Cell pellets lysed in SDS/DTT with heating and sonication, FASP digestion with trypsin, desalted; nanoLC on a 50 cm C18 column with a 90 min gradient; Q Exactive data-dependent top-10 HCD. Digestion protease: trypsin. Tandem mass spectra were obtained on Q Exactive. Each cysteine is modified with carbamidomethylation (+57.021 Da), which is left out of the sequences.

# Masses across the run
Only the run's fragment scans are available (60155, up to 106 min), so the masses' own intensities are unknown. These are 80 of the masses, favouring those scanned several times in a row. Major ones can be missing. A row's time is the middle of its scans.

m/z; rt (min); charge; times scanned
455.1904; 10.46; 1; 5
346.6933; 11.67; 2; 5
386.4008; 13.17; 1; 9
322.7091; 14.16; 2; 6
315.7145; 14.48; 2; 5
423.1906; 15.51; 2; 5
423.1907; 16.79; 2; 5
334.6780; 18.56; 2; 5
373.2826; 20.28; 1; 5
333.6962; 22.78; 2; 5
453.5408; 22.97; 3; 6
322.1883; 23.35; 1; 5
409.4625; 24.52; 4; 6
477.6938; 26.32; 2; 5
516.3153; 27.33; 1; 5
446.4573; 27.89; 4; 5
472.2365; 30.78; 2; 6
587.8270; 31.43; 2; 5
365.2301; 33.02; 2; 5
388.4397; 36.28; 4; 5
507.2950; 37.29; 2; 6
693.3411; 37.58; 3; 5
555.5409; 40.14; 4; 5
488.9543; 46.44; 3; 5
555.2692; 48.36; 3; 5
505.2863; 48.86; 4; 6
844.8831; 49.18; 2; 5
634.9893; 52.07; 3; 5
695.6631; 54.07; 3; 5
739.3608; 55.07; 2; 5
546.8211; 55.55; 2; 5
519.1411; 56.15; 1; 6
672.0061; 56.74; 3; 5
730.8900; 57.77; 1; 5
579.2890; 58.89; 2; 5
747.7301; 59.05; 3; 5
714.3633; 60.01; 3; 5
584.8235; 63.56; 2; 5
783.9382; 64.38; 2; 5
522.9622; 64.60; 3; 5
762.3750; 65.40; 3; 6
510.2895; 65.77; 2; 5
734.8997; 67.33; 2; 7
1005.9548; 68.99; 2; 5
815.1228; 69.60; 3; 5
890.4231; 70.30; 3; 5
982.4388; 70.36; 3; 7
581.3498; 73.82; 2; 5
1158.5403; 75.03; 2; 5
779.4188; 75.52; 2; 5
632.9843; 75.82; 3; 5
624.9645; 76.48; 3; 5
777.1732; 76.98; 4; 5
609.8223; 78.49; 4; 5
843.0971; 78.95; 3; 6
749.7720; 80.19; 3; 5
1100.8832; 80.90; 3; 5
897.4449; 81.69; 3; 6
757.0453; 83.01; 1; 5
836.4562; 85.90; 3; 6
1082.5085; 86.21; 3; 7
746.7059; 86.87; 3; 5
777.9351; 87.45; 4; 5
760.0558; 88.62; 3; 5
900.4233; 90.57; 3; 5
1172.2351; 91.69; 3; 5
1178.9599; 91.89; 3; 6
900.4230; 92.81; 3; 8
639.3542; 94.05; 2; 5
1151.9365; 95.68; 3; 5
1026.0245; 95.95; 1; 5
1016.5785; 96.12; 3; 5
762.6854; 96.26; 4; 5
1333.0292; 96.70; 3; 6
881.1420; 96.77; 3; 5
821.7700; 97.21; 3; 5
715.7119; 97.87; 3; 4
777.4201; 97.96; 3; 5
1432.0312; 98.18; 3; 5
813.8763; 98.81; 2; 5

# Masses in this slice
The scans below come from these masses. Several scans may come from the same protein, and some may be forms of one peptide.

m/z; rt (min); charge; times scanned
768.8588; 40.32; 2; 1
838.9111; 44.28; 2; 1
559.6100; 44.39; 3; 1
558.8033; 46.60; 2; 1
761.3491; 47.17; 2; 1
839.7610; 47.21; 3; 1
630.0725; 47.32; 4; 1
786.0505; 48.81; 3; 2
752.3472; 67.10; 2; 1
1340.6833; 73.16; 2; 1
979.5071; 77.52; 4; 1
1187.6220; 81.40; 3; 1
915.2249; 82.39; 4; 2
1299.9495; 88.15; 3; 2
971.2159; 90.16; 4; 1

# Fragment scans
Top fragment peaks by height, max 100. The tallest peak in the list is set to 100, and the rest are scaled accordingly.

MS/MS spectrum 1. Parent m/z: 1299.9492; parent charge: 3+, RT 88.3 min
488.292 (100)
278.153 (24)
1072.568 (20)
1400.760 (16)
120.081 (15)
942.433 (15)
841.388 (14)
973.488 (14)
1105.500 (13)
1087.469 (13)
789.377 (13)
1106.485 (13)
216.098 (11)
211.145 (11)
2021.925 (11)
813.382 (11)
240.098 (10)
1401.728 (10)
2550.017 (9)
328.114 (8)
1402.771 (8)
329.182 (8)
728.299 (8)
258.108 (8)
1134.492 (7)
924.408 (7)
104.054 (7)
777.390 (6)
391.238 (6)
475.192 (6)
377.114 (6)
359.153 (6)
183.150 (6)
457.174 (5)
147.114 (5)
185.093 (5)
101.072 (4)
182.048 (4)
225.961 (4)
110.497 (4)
What it could be:
* DGGM[Oxidation]ITHITYPDDFMSQQETTISQIVALADDPLMK (90%)
From: DUF3798 domain-containing protein (FUT82_04205, A0A0B7GZD5, Treponema phagedenis)
Interpreted peaks: 488.292 = y4 | 278.153 = y2 | 1072.568 = y10 | 1400.760 = y13 | 120.081 = imm F | 942.433 = b9 | 841.388 = b8 | 973.488 = y9 | 1105.500 = b10 | 1087.469 = b10-H2O | 789.377 = y7 | 216.098 = int. SQ | 211.145 = int. PL | 240.098 = int. QE-H2O | 328.114 = int. PDD | 329.182 = int. ISQ | 728.299 = b7 | 258.108 = int. QE | 924.408 = b9-H2O | 104.054 = imm M | 777.390 = b8-CH4SO | 391.238 = y3 | 377.114 = b4 | 183.150 = int. PL-CO | 147.114 = y1 | 101.072 = imm Q

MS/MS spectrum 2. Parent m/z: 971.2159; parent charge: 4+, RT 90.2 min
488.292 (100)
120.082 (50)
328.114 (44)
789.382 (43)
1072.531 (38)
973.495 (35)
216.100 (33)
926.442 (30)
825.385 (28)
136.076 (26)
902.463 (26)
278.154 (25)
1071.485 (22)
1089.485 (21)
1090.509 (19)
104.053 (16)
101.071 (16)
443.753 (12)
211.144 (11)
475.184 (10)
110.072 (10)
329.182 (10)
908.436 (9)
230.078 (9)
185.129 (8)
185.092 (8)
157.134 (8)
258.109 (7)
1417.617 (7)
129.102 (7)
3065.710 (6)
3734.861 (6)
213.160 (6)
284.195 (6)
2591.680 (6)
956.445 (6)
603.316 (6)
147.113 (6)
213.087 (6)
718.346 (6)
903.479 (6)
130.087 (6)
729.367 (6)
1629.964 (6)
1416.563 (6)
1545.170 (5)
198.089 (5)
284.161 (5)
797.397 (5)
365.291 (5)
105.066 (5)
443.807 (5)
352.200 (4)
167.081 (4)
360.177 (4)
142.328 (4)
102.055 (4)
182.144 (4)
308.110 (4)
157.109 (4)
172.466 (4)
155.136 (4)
Compared with scan 1, this peptide measures about 15.99 Da lighter. Shared peaks include that scan's y1, y2, y4, y7 and y9. Shifted by that mass: that scan's b8 to 825.385, b9 to 926.442.
What it could be:
* DGGMITHITYPDDFMSQQETTISQIVALADDPLMK (90%)
From: DUF3798 domain-containing protein (FUT82_04205, A0A0B7GZD5, Treponema phagedenis)
Interpreted peaks: 488.292 = y4 | 120.082 = imm F | 328.114 = int. PDD | 789.382 = y7 | 973.495 = y9 | 216.100 = int. SQ | 926.442 = b9 | 825.385 = b8 | 136.076 = imm Y | 902.463 = y8 | 278.154 = y2 | 1071.485 = b10-H2O | 104.053 = imm M | 101.071 = imm Q | 211.144 = int. PL | 475.184 = int. PDDF | 110.072 = imm H | 329.182 = int. ISQ | 908.436 = b9-H2O | 230.078 = b3 | 185.129 = int. AL | 185.092 = int. PD-CO | 157.134 = int. AL-CO | 258.109 = int. QE | 129.102 = y1-H2O | 213.160 = int. IV | 603.316 = y5 | 147.113 = y1 | 213.087 = int. PD | 718.346 = y6 | 130.087 = y1-NH3 | 198.089 = int. SQ-H2O | 797.397 = a8 | 352.200 = int. ITH | 102.055 = imm E

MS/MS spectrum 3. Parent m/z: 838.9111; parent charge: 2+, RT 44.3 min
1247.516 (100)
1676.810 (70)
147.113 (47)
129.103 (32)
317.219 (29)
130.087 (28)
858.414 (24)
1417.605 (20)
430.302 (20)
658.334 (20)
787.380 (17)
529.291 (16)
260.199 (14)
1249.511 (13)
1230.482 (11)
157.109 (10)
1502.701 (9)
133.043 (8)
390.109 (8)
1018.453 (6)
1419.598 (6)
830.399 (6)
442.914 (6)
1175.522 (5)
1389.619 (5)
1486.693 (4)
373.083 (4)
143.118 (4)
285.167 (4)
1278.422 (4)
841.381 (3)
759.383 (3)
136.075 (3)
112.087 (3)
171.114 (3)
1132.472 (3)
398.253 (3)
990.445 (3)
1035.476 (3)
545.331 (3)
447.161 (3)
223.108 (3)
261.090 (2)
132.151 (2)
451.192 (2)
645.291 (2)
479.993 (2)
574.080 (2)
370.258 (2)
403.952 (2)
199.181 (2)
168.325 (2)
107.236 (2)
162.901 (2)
What it could be:
* RQIMEEACNDLGLK (99%)
From: DUF3798 domain-containing protein (FUT82_04205, A0A0B7GZD5, Treponema phagedenis)
Interpreted peaks: 1247.516 = b10 | 1676.810 = precursor | 147.113 = y1 | 129.103 = y1-H2O | 317.219 = y3 | 130.087 = y1-NH3 | 858.414 = b7 | 430.302 = y4 | 658.334 = b5 | 787.380 = b6 | 529.291 = b4 | 260.199 = y2 | 1230.482 = b10-NH3 | 1502.701 = y13-H2O | 133.043 = imm C(cam) | 390.109 = int. CND | 1018.453 = b8 | 830.399 = precursor-NH3++ | 143.118 = int. LG-CO | 285.167 = b2 | 841.381 = b7-NH3 | 759.383 = a6 | 112.087 = imm R-NH3 | 171.114 = int. LG | 398.253 = b3 | 990.445 = a8 | 545.331 = y5 | 261.090 = int. ME | 370.258 = a3

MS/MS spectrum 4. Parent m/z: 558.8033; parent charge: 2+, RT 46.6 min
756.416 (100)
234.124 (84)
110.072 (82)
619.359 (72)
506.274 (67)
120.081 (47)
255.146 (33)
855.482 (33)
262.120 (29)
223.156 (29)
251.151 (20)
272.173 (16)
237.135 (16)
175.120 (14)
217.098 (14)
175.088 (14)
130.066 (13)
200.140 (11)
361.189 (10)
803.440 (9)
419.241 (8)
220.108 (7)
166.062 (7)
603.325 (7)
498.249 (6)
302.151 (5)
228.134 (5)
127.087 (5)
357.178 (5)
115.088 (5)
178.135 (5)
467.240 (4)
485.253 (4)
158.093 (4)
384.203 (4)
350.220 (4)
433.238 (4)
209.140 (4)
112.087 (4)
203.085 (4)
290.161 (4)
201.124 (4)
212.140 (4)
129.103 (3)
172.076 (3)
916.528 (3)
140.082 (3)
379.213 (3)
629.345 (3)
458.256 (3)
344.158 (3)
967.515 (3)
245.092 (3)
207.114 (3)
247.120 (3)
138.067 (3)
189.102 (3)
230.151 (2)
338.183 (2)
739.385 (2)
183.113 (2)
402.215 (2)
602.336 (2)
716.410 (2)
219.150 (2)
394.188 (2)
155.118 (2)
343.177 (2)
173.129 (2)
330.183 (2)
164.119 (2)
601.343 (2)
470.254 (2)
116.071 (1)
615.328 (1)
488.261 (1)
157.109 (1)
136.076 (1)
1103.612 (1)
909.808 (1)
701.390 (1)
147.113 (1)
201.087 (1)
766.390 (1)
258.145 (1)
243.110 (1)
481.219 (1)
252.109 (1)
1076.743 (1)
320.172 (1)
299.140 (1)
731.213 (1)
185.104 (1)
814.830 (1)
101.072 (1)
What it could be:
* NFVHISFPR (99%)
From: DUF3798 domain-containing protein (FUT82_04205, A0A0B7GZD5, Treponema phagedenis)
Interpreted peaks: 756.416 = y6 | 234.124 = a2 | 110.072 = imm H | 619.359 = y5 | 506.274 = y4 | 120.081 = imm F | 255.146 = y2-NH3 | 855.482 = y7 | 262.120 = b2 | 223.156 = int. HI-CO | 251.151 = int. HI | 272.173 = y2 | 237.135 = int. VH | 175.120 = y1 | 361.189 = b3 | 419.241 = y3 | 498.249 = b4 | 485.253 = int. HISF | 158.093 = y1-NH3 | 384.203 = int. FVH | 350.220 = int. VHI | 209.140 = int. VH-CO | 112.087 = imm R-NH3 | 201.124 = int. IS | 344.158 = b3-NH3 | 245.092 = b2-NH3 | 338.183 = int. HIS | 739.385 = y6-NH3 | 183.113 = int. IS-H2O | 402.215 = y3-NH3 | 602.336 = y5-NH3 | 343.177 = b3-H2O | 173.129 = int. IS-CO | 601.343 = y5-H2O | 470.254 = a4 | 488.261 = y4-H2O | 157.109 = y1-H2O | 481.219 = b4-NH3 | 320.172 = int. HIS-H2O

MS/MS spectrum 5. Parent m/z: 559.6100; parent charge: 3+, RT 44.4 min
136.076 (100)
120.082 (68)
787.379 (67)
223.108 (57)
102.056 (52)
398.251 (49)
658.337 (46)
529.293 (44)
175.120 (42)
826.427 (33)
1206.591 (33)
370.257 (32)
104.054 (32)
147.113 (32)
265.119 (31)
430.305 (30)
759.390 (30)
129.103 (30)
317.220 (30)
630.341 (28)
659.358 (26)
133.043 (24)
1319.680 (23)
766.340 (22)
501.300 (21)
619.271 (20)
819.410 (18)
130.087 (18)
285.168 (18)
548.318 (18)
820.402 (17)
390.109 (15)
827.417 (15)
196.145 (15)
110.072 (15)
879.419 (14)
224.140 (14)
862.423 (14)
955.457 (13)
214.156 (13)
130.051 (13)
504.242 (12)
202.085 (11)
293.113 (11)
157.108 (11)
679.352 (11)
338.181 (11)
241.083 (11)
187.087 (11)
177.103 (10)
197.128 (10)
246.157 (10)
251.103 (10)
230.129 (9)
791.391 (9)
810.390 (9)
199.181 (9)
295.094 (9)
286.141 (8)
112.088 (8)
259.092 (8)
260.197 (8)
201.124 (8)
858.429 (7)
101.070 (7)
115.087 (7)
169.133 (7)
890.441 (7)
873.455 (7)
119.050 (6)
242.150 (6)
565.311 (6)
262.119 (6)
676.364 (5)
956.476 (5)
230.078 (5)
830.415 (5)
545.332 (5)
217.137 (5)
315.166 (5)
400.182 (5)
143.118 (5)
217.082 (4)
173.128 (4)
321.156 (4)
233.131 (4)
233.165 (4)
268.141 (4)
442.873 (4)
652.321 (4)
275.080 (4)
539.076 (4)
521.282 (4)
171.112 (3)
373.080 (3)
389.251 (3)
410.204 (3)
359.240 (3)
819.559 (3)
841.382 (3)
Same neutral mass as scan 3, at another charge and at about the same time. The peaks in common include that scan's b4, b5, b6, y1, y2, y3, y4 and y5.
What it could be:
* RQIMEEACNDLGLK (99%)
From: DUF3798 domain-containing protein (FUT82_04205, A0A0B7GZD5, Treponema phagedenis)
Interpreted peaks: 787.379 = b6 | 102.056 = imm E | 398.251 = b3 | 658.337 = b5 | 529.293 = b4 | 370.257 = a3 | 104.054 = imm M | 147.113 = y1 | 430.305 = y4 | 129.103 = y1-H2O | 317.220 = y3 | 630.341 = a5 | 133.043 = imm C(cam) | 501.300 = a4 | 819.410 = y7 | 130.087 = y1-NH3 | 285.168 = b2 | 390.109 = int. CND | 286.141 = int. DLG | 112.088 = imm R-NH3 | 260.197 = y2 | 101.070 = imm Q | 890.441 = y8 | 545.332 = y5 | 400.182 = int. NDLG | 321.156 = b5-NH3++ | 268.141 = b2-NH3 | 410.204 = y7++ | 841.382 = b7-NH3

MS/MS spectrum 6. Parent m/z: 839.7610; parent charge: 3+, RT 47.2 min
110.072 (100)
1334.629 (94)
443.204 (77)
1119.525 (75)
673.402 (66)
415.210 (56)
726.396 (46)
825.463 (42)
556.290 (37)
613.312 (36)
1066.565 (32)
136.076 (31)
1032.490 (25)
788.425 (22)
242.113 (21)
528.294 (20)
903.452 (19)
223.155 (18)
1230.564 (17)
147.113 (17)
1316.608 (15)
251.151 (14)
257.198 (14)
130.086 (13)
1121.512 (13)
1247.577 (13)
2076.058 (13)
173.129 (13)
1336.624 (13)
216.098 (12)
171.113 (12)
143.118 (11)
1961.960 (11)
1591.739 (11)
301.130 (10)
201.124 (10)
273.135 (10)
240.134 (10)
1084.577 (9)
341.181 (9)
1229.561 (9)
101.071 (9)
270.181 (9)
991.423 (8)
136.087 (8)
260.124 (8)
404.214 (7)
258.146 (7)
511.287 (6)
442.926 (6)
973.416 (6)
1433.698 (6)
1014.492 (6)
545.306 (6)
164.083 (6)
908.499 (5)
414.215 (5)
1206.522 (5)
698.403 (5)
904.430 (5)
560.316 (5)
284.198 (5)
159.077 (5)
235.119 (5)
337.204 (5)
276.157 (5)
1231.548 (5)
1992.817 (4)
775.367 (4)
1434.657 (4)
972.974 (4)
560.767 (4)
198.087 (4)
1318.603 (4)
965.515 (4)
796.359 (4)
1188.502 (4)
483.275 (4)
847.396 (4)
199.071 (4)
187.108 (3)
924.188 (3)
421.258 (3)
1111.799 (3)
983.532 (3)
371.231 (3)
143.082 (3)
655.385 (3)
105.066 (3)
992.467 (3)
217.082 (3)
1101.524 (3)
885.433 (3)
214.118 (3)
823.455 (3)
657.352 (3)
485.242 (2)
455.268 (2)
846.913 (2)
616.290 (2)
What it could be:
* AAYHIGIVTGTVSQSEDDLRGAEK (99%)
From: DUF3798 domain-containing protein (FUT82_04205, A0A0B7GZD5, Treponema phagedenis)
Interpreted peaks: 110.072 = imm H | 1334.629 = y12 | 443.204 = b4 | 1119.525 = y10 | 673.402 = y6 | 415.210 = a4 | 726.396 = b7 | 825.463 = b8 | 556.290 = b5 | 613.312 = b6 | 1066.565 = b11-H2O | 136.076 = imm Y | 1032.490 = y9 | 788.425 = y7 | 242.113 = int. TGT-H2O | 528.294 = a5 | 903.452 = y8 | 223.155 = int. HI-CO | 1230.564 = y11-NH3 | 147.113 = y1 | 1316.608 = y12-H2O | 251.151 = int. HI | 130.086 = y1-NH3 | 1247.577 = y11 | 173.129 = int. VT-CO | 216.098 = int. SQ | 171.113 = int. IG | 143.118 = int. IG-CO | 1961.960 = y19 | 1591.739 = y15 | 301.130 = int. YH | 201.124 = int. VT | 273.135 = int. YH-CO | 1084.577 = b11 | 1229.561 = y11-H2O | 101.071 = imm Q | 270.181 = int. GIV | 260.124 = int. TGT | 404.214 = y4 | 258.146 = y2-H2O | 1433.698 = y13 | 1014.492 = y9-H2O | 908.499 = b9-H2O | 414.215 = int. YHI | 698.403 = a7 | 560.316 = y5 | 284.198 = int. IGI | 159.077 = int. TG | 337.204 = y6++ | 276.157 = y2 | 972.974 = y19-NH3++ | 198.087 = int. SQ-H2O | 965.515 = b10-H2O | 199.071 = int. SE-H2O | 187.108 = int. VS | 421.258 = int. HIGI | 983.532 = b10 | 371.231 = int. GIVT | 143.082 = b2 | 655.385 = y6-H2O | 217.082 = int. SE | 1101.524 = y10-H2O | 885.433 = y8-H2O | 846.913 = y16++

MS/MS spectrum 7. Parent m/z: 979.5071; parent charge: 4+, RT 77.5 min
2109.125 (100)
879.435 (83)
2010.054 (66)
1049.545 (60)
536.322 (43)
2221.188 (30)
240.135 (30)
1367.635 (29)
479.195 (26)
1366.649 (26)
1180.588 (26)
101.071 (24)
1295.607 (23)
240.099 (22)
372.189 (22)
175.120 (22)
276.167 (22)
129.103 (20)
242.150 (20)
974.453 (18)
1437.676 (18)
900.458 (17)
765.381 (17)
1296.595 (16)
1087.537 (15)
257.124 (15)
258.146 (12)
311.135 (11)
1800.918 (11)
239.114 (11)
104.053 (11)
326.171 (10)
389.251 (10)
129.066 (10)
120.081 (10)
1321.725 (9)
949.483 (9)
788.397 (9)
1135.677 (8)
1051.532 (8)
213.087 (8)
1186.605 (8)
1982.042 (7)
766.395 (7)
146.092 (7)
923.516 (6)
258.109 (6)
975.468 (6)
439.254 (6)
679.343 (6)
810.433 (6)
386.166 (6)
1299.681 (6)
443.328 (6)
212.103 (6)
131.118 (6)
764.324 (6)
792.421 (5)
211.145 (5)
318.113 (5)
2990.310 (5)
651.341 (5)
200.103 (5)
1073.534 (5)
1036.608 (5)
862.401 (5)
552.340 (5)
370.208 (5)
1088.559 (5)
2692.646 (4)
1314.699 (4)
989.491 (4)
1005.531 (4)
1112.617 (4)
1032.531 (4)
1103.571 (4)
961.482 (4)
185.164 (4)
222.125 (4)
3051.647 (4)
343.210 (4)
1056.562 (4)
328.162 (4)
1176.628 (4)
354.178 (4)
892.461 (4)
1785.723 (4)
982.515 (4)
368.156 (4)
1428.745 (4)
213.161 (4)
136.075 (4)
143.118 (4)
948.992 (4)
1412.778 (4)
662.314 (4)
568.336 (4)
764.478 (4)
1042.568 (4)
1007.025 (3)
What it could be:
* EKNPDILLLVGEPHEDPLVIQQAADMAVNNDFITR (99%)
From: DUF3798 domain-containing protein (FUT82_04205, A0A0B7GZD5, Treponema phagedenis)
Interpreted peaks: 2109.125 = b19 | 879.435 = y7 | 2010.054 = b18 | 1049.545 = y9 | 536.322 = y4 | 240.135 = b2-H2O | 1366.649 = y12 | 1180.588 = y10 | 101.071 = imm Q | 1295.607 = y11 | 372.189 = b3 | 175.120 = y1 | 276.167 = y2 | 242.150 = int. IQ | 1437.676 = y13 | 900.458 = b16++ | 765.381 = y6 | 257.124 = int. QQ | 258.146 = b2 | 104.053 = imm M | 326.171 = y5++ | 389.251 = y3 | 120.081 = imm F | 1321.725 = b12 | 1135.677 = b10 | 213.087 = int. PD | 923.516 = b8 | 258.109 = int. AAD | 439.254 = int. PDIL | 679.343 = b6-H2O | 810.433 = b7 | 386.166 = int. QAAD | 212.103 = int. NP | 792.421 = b7-H2O | 211.145 = int. PL | 318.113 = int. ADM | 651.341 = y5 | 200.103 = int. QA | 1036.608 = b9 | 862.401 = y7-NH3 | 552.340 = int. PDILL | 370.208 = int. IQQ | 1005.531 = b18++ | 1032.531 = y9-NH3 | 961.482 = y8-NH3 | 185.164 = int. LV-CO | 328.162 = int. QQA | 354.178 = b3-H2O | 213.161 = int. LV | 948.992 = b17++ | 568.336 = b10++

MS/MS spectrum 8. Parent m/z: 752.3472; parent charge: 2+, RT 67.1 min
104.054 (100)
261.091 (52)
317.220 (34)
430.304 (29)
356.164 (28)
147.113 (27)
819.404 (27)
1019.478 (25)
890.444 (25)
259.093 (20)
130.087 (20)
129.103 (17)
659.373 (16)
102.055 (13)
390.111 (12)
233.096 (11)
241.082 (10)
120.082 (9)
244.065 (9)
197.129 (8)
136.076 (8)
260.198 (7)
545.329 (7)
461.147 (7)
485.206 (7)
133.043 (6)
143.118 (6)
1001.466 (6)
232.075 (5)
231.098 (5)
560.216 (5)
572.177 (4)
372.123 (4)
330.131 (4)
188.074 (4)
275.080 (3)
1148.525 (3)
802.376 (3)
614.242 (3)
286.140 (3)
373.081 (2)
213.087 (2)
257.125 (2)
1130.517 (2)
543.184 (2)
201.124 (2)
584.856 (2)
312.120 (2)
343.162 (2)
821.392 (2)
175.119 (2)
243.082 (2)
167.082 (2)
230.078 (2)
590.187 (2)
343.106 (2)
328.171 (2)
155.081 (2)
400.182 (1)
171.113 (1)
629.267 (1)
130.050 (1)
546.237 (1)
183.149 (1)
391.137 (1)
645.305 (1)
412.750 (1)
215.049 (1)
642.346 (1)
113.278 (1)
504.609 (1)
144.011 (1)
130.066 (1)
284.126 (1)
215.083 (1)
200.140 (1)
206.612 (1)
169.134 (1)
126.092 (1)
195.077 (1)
Compared with scan 3, the neutral mass is about 173.13 Da lighter. The peaks in common include scan 3's y1, y2, y3, y4 and y5. Shifted by that mass: scan 3's b4 to 356.164 (b3 here), b5 to 485.206 (b4 here).
What it could be:
* [Gln->pyro-Glu]-QIMEEACNDLGLK (99%)
From: DUF3798 domain-containing protein (FUT82_04205, A0A0B7GZD5, Treponema phagedenis)
Interpreted peaks: 104.054 = imm M | 261.091 = int. ME | 317.220 = y3 | 430.304 = y4 | 356.164 = b3 | 147.113 = y1 | 819.404 = y7 | 1019.478 = y9 | 890.444 = y8 | 259.093 = int. EE | 130.087 = y1-NH3 | 129.103 = y1-H2O | 659.373 = y6 | 102.055 = imm E | 390.111 = int. CND | 233.096 = int. ME-CO | 241.082 = int. EE-H2O | 197.129 = a2 | 260.198 = y2 | 545.329 = y5 | 461.147 = int. ACND | 485.206 = b4 | 133.043 = imm C(cam) | 143.118 = int. LG-CO | 1001.466 = y9-H2O | 232.075 = int. AC | 231.098 = int. EE-CO | 330.131 = int. EEA | 275.080 = int. CN | 1148.525 = y10 | 802.376 = y7-NH3 | 286.140 = int. DLG | 1130.517 = y10-H2O | 312.120 = int. EEA-H2O | 343.162 = int. NDL | 243.082 = int. ME-H2O | 230.078 = int. ND | 328.171 = a3 | 400.182 = int. NDLG | 171.113 = int. LG | 642.346 = y6-NH3

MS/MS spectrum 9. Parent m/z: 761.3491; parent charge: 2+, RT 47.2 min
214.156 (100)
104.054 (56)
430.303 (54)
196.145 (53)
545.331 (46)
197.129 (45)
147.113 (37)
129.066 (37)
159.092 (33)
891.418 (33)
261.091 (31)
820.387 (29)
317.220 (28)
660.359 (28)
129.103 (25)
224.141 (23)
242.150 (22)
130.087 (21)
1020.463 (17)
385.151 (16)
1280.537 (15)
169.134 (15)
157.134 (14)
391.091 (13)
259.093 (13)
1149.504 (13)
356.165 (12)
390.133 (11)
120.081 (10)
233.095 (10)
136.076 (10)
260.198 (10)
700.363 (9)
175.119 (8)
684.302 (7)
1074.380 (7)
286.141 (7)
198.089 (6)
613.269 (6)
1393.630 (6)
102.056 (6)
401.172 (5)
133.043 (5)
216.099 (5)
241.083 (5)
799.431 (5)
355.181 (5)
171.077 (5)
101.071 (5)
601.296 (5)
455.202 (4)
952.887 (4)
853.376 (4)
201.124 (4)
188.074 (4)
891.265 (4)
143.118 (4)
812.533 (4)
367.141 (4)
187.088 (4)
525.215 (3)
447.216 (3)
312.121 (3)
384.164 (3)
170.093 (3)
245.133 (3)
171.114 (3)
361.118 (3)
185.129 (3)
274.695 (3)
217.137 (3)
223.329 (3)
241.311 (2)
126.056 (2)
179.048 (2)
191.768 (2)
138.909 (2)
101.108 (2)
Against scan 8, this peptide measures about 18.00 Da heavier. Recurring here: that scan's y1, y2, y3, y4 and y5.
What it could be:
* QIMEEACN[Deamidated]DLGLK (99%)
From: DUF3798 domain-containing protein (FUT82_04205, A0A0B7GZD5, Treponema phagedenis)
Interpreted peaks: 214.156 = a2 | 104.054 = imm M | 430.303 = y4 | 545.331 = y5 | 147.113 = y1 | 891.418 = y8 | 261.091 = int. ME | 820.387 = y7 | 317.220 = y3 | 660.359 = y6 | 129.103 = y1-H2O | 224.141 = b2-H2O | 242.150 = b2 | 130.087 = y1-NH3 | 1020.463 = y9 | 1280.537 = y11 | 391.091 = int. CN[Deamidated]D | 259.093 = int. EE | 1149.504 = y10 | 356.165 = b3-NH3 | 390.133 = int. MEE | 233.095 = int. ME-CO | 260.198 = y2 | 684.302 = b6-H2O | 1074.380 = b9-H2O | 286.141 = int. DLG | 613.269 = b5-H2O | 1393.630 = y12 | 102.056 = imm E | 133.043 = imm C(cam) | 241.083 = int. EE-H2O | 355.181 = b3-H2O | 101.071 = a1 | 143.118 = int. LG-CO | 245.133 = int. IM | 171.114 = int. LG | 361.118 = int. EAC | 217.137 = int. IM-CO | 101.108 = imm K

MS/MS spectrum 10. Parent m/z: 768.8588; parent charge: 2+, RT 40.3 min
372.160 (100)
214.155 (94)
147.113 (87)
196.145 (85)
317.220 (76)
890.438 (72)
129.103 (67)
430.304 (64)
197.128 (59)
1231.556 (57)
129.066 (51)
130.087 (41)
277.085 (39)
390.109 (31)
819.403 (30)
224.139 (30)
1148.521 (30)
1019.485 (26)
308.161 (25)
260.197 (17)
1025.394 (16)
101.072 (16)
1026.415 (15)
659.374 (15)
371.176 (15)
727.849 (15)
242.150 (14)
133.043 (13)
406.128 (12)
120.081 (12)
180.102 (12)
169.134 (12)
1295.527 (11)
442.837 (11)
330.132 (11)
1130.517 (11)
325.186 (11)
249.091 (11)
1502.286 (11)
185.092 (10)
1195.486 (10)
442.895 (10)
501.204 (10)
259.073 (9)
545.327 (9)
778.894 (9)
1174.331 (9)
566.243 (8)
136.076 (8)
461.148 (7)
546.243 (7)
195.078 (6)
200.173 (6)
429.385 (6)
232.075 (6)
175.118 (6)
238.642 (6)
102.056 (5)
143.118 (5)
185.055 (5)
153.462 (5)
Compared with scan 9, this peptide measures about 15.02 Da heavier. Shared peaks include scan 9's b2, y1, y2, y3, y4 and y5.
What it could be:
* QIM[Oxidation]EEACNDLGLK (99%)
From: DUF3798 domain-containing protein (FUT82_04205, A0A0B7GZD5, Treponema phagedenis)
Interpreted peaks: 372.160 = b3-NH3 | 214.155 = a2 | 147.113 = y1 | 317.220 = y3 | 890.438 = y8 | 129.103 = y1-H2O | 430.304 = y4 | 1231.556 = y11-CH4SO | 130.087 = y1-NH3 | 277.085 = int. M[Oxidation]E | 390.109 = int. CND | 819.403 = y7 | 224.139 = b2-H2O | 1148.521 = y10 | 1019.485 = y9 | 260.197 = y2 | 101.072 = a1 | 659.374 = y6 | 371.176 = b3-H2O | 242.150 = b2 | 133.043 = imm C(cam) | 406.128 = int. M[Oxidation]EE | 330.132 = int. EEA | 1130.517 = y10-H2O | 325.186 = b3-CH4SO | 249.091 = int. M[Oxidation]E-CO | 501.204 = b4-NH3 | 259.073 = int. M[Oxidation]E-H2O | 545.327 = y5 | 461.148 = int. ACND | 232.075 = int. AC | 102.056 = imm E

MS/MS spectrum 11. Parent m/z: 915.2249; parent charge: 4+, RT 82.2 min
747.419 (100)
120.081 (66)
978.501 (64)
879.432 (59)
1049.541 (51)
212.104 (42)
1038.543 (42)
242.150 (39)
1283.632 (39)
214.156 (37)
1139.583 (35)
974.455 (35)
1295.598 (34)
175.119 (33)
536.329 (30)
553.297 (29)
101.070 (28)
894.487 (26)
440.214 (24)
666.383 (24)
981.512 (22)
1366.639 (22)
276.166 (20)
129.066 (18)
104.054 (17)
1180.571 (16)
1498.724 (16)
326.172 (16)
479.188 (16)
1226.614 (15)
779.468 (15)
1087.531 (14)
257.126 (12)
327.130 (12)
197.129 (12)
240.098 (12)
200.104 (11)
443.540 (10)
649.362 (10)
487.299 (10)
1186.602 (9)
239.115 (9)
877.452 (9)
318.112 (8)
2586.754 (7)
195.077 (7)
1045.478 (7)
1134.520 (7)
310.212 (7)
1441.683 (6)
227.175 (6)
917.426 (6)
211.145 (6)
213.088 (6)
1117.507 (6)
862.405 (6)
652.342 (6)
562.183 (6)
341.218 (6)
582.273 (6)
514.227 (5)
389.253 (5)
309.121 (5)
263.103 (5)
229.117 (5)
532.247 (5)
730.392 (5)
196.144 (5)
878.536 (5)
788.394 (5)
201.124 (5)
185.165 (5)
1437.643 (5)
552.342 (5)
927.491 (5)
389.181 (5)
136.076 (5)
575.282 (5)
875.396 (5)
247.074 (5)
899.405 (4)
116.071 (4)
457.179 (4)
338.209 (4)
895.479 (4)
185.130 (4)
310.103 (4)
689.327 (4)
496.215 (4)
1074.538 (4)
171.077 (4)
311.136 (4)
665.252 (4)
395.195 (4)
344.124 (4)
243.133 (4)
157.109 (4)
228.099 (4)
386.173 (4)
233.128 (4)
Compared with scan 7, this peptide measures about 257.13 Da lighter. The peaks in common include that scan's y1, y2, y3, y7, y9, y10, y11 and y12. Moved by the same mass: scan 7's b7 to 553.297 (b5 here), b8 to 666.383 (b6 here), b9 to 779.468 (b7 here), b10 to 878.536 (b8 here).
What it could be:
* NPDILLLVGEPHEDPLVIQQAADMAVNNDFITR (99%)
From: DUF3798 domain-containing protein (FUT82_04205, A0A0B7GZD5, Treponema phagedenis)
Interpreted peaks: 120.081 = imm F | 978.501 = y8 | 879.432 = y7 | 1049.541 = y9 | 212.104 = b2 | 1295.598 = y11 | 175.119 = y1 | 553.297 = b5 | 101.070 = imm Q | 440.214 = b4 | 666.383 = b6 | 1366.639 = y12 | 276.166 = y2 | 104.054 = imm M | 1180.571 = y10 | 326.172 = int. PDI | 479.188 = int. PHED | 779.468 = b7 | 257.126 = int. QQ | 327.130 = b3 | 200.104 = int. QA | 649.362 = b6-NH3 | 318.112 = int. ADM | 195.077 = b2-NH3 | 310.212 = int. PLV | 227.175 = int. IL | 211.145 = int. PL | 213.088 = int. PD | 862.405 = y7-NH3 | 341.218 = int. VIQ | 582.273 = y10-NH3++ | 389.253 = y3 | 309.121 = b3-H2O | 263.103 = int. DF | 229.117 = int. DI | 878.536 = b8 | 201.124 = int. DI-CO | 552.342 = int. PDILL | 247.074 = int. DM | 310.103 = b3-NH3 | 689.327 = int. PHEDPL | 157.109 = y1-H2O
Probable co-eluting peptide: QILEDAMDFALGGTGSTGSFPYGAALR [z=3] - 242.150 = b2 | 487.299 = y5 | 747.419 = y7 | 894.487 = y8 | 981.512 = y9 | 1038.543 = y10 | 1134.520 = b10 | 1139.583 = y11 | 1226.614 = y12 | 1283.632 = y13 | 1498.724 = y16

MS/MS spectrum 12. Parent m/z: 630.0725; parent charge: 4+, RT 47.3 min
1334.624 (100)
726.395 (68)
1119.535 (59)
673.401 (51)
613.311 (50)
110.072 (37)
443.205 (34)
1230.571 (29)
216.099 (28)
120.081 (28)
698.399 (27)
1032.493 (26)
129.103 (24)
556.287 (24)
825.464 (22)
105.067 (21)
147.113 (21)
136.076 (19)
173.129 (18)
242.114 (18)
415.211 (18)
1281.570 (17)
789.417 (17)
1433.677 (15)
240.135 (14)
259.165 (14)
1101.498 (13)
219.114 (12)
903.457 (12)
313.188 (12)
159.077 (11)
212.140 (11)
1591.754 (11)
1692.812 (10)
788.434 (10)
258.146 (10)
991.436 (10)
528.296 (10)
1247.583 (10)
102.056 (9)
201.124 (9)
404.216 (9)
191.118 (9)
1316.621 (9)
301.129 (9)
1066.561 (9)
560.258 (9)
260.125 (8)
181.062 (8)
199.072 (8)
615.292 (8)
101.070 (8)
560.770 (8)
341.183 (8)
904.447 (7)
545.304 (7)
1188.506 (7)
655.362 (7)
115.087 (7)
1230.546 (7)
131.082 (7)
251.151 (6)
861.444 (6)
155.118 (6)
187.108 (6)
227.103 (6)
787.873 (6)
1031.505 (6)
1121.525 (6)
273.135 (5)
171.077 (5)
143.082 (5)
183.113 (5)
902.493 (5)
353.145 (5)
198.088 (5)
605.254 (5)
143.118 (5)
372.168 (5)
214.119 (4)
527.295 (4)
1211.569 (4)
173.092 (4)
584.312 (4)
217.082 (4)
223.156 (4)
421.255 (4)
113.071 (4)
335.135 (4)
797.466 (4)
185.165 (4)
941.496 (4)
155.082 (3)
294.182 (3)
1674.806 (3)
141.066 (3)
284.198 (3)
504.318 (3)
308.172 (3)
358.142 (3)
Same neutral mass as scan 6, at another charge and at about the same time. The peaks in common include that scan's y7, y8, y9, y10, y11, y12, y13 and y15.
What it could be:
* AAYHIGIVTGTVSQSEDDLRGAEK (99%)
From: DUF3798 domain-containing protein (FUT82_04205, A0A0B7GZD5, Treponema phagedenis)
Interpreted peaks: 1334.624 = y12 | 726.395 = b7 | 1119.535 = y10 | 673.401 = y6 | 613.311 = b6 | 110.072 = imm H | 443.205 = b4 | 1230.571 = y11-NH3 | 216.099 = int. SQ | 698.399 = a7 | 1032.493 = y9 | 129.103 = y1-H2O | 556.287 = b5 | 825.464 = b8 | 147.113 = y1 | 136.076 = imm Y | 173.129 = int. VT-CO | 242.114 = int. TGT-H2O | 415.211 = a4 | 1433.677 = y13 | 903.457 = y8 | 159.077 = int. TG | 1591.754 = y15 | 1692.812 = y16 | 788.434 = y7 | 258.146 = y2-H2O | 528.296 = a5 | 1247.583 = y11 | 102.056 = imm E | 201.124 = int. VT | 404.216 = y4 | 1316.621 = y12-H2O | 301.129 = int. YH | 1066.561 = b11-H2O | 260.125 = int. TGT | 199.072 = int. SE-H2O | 615.292 = y11-H2O++ | 101.070 = imm Q | 115.087 = a2 | 131.082 = int. TG-CO | 251.151 = int. HI | 187.108 = int. VS | 787.873 = y15-NH3++ | 273.135 = int. YH-CO | 143.082 = b2 | 183.113 = int. VT-H2O | 198.088 = int. SQ-H2O | 372.168 = int. AYH | 217.082 = int. SE | 223.156 = int. HI-CO | 421.255 = int. HIGI | 797.466 = a8 | 1674.806 = y16-H2O | 141.066 = int. TG-H2O | 284.198 = int. IGI | 308.172 = int. HIG

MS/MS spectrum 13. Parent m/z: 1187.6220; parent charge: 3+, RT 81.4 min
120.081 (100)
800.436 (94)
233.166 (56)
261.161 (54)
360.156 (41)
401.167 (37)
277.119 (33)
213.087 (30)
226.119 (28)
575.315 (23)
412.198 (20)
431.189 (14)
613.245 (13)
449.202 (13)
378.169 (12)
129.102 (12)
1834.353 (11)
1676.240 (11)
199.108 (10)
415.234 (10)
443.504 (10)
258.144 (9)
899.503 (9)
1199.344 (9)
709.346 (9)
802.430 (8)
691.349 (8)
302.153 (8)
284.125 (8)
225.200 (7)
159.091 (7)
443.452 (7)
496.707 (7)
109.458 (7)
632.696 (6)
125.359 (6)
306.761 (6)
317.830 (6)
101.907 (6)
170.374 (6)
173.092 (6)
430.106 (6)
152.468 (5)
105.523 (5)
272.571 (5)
What it could be:
* FIFETAPDPTSDVGVAGAQQFILEKVPQWIEK (60%)
From: DUF3798 domain-containing protein (FUT82_04205, A0A0B7GZD5, Treponema phagedenis), if the peptide is right
Interpreted peaks: 120.081 = imm F | 800.436 = y6 | 233.166 = a2 | 261.161 = b2 | 360.156 = int. FET-H2O | 401.167 = int. DPTS | 277.119 = int. FE | 213.087 = int. PD | 226.119 = int. PQ | 575.315 = y4 | 412.198 = int. PQW | 449.202 = int. FETA | 378.169 = int. FET | 129.102 = y1-H2O | 199.108 = int. PT | 258.144 = y2-H2O | 899.503 = y7 | 691.349 = b6-H2O | 284.125 = int. APD | 159.091 = imm W | 173.092 = int. TA

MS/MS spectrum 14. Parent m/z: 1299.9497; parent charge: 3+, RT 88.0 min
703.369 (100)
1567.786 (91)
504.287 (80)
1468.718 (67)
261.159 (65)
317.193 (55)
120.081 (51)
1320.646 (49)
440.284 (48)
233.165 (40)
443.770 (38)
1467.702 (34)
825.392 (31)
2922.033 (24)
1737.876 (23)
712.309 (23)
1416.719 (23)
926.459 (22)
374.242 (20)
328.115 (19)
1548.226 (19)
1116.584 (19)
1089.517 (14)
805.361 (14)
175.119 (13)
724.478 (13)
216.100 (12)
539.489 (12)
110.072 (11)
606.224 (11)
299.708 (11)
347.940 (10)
Relative to scan 2, the neutral mass is about 15.99 Da heavier. The peaks in common include that scan's b8. Shifted by that mass: that scan's y4 to 504.287, y7 to 805.361.
What it could be:
* DGGMITHITYPDDFMSQQETTISQIVALADDPLM[Oxidation]K (60%)
From: DUF3798 domain-containing protein (FUT82_04205, A0A0B7GZD5, Treponema phagedenis), if the peptide is right
Interpreted peaks: 504.287 = y4 | 120.081 = imm F | 440.284 = y4-CH4SO | 825.392 = b8 | 712.309 = b7 | 1416.719 = y13 | 328.115 = int. PDD | 1089.517 = b10 | 805.361 = y7 | 110.072 = imm H | 606.224 = int. PDDFM

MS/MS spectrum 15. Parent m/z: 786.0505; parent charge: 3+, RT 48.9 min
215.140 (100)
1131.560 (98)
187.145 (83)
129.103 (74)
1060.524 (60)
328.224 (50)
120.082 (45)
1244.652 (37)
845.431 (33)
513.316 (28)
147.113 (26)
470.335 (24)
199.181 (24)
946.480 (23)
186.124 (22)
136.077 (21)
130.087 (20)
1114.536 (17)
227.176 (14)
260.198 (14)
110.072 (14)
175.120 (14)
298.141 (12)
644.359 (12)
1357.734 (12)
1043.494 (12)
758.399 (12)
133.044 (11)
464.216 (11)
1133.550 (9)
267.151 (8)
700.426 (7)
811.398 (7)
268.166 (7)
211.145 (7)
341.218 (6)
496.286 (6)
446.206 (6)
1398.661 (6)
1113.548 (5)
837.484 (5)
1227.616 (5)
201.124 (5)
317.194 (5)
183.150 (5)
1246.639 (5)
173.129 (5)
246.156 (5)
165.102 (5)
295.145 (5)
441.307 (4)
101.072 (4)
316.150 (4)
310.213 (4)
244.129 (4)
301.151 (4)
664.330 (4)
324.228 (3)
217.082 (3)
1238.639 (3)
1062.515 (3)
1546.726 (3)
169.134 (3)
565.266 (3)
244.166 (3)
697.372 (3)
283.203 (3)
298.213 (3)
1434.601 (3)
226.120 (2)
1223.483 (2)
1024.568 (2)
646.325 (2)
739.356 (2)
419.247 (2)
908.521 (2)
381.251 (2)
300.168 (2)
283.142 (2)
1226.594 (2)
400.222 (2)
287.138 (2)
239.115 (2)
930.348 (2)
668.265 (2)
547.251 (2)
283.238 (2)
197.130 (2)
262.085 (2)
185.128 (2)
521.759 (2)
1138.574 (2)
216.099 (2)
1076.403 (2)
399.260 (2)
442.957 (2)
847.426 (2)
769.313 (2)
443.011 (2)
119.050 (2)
What it could be:
* YGKDTVFFCTNDAHTEPLLK (99%)
From: DUF3798 domain-containing protein (FUT82_04205, A0A0B7GZD5, Treponema phagedenis)
Interpreted peaks: 187.145 = y3++ | 129.103 = y1-H2O | 120.082 = imm F | 147.113 = y1 | 470.335 = y4 | 136.077 = imm Y | 130.087 = y1-NH3 | 260.198 = y2 | 110.072 = imm H | 298.141 = int. DTV-H2O | 133.044 = imm C(cam) | 464.216 = b4 | 700.426 = y6 | 811.398 = b7 | 446.206 = b4-H2O | 1398.661 = y12 | 837.484 = y7 | 316.150 = int. DTV | 301.151 = int. GKD | 664.330 = b6 | 324.228 = int. PLL | 1238.639 = y11 | 565.266 = b5 | 646.325 = b6-H2O | 419.247 = y7++ | 908.521 = y8 | 547.251 = b5-H2O
Probable co-eluting peptide: TILIANTSNMPVAAR [z=2] - 175.120 = y1 | 215.140 = b2 | 246.156 = y2 | 317.194 = y3 | 328.224 = b3 | 441.307 = b4 | 513.316 = y5 | 644.359 = y6 | 758.399 = y7 | 845.431 = y8 | 946.480 = y9 | 1060.524 = y10 | 1131.560 = y11 | 1244.652 = y12 | 1357.734 = y13

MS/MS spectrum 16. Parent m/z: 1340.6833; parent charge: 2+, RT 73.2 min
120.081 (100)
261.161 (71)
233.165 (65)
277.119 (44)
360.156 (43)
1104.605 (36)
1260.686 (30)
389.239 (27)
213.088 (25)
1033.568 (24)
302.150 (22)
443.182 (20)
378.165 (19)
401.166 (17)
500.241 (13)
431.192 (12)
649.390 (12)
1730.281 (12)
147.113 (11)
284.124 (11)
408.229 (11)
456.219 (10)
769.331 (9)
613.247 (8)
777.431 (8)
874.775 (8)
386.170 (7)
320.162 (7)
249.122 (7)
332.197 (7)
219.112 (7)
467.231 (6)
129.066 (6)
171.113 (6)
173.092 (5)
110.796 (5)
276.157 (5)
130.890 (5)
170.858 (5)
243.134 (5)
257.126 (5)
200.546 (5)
What it could be:
* FIFETAPDPTSDVGVAGAQQFILEK (90%)
From: DUF3798 domain-containing protein (FUT82_04205, A0A0B7GZD5, Treponema phagedenis)
Interpreted peaks: 120.081 = imm F | 261.161 = b2 | 233.165 = a2 | 277.119 = int. FE | 360.156 = int. FET-H2O | 1104.605 = y10 | 1260.686 = y12 | 389.239 = y3 | 213.088 = int. PD | 1033.568 = y9 | 378.165 = int. FET | 401.166 = int. DPTS | 649.390 = y5 | 147.113 = y1 | 284.124 = int. APD | 408.229 = b3 | 613.247 = int. PDPTSD | 249.122 = int. FE-CO | 129.066 = int. AG | 171.113 = int. VA | 173.092 = int. TA | 276.157 = y2 | 243.134 = int. LE | 257.126 = int. QQ

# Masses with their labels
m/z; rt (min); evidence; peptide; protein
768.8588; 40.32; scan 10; QIM[Oxidation]EEACNDLGLK; DUF3798 domain-containing protein (A0A0B7GZD5)
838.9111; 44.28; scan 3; RQIMEEACNDLGLK; DUF3798 domain-containing protein (A0A0B7GZD5)
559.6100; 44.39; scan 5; RQIMEEACNDLGLK; DUF3798 domain-containing protein (A0A0B7GZD5)
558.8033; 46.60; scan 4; NFVHISFPR; DUF3798 domain-containing protein (A0A0B7GZD5)
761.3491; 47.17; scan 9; QIMEEACN[Deamidated]DLGLK; DUF3798 domain-containing protein (A0A0B7GZD5)
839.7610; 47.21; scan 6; AAYHIGIVTGTVSQSEDDLRGAEK; DUF3798 domain-containing protein (A0A0B7GZD5)
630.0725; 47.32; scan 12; AAYHIGIVTGTVSQSEDDLRGAEK; DUF3798 domain-containing protein (A0A0B7GZD5)
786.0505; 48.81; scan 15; YGKDTVFFCTNDAHTEPLLK; DUF3798 domain-containing protein (A0A0B7GZD5)
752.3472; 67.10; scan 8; [Gln->pyro-Glu]-QIMEEACNDLGLK; DUF3798 domain-containing protein (A0A0B7GZD5)
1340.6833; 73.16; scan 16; FIFETAPDPTSDVGVAGAQQFILEK; DUF3798 domain-containing protein (A0A0B7GZD5)
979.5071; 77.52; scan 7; EKNPDILLLVGEPHEDPLVIQQAADMAVNNDFITR; DUF3798 domain-containing protein (A0A0B7GZD5)
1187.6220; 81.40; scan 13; FIFETAPDPTSDVGVAGAQQFILEKVPQWIEK (uncertain); DUF3798 domain-containing protein (A0A0B7GZD5), if the peptide is right
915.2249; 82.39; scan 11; NPDILLLVGEPHEDPLVIQQAADMAVNNDFITR; DUF3798 domain-containing protein (A0A0B7GZD5)
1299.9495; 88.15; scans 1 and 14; DGGM[Oxidation]ITHITYPDDFMSQQETTISQIVALADDPLMK; DUF3798 domain-containing protein (A0A0B7GZD5)
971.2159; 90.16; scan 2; DGGMITHITYPDDFMSQQETTISQIVALADDPLMK; DUF3798 domain-containing protein (A0A0B7GZD5)

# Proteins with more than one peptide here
- Scans 1, 2, 3, 4, 5, 6, 7, 8, 9, 10, 11, 12, 15 and 16: 9 peptides of DUF3798 domain-containing protein (FUT82_04205, A0A0B7GZD5, Treponema phagedenis). These scans cover residues 39-62, 72-106, 126-160, 175-183, 194-232 and 240-259 of its 413 residues. Scans 13 and 14 may belong here too.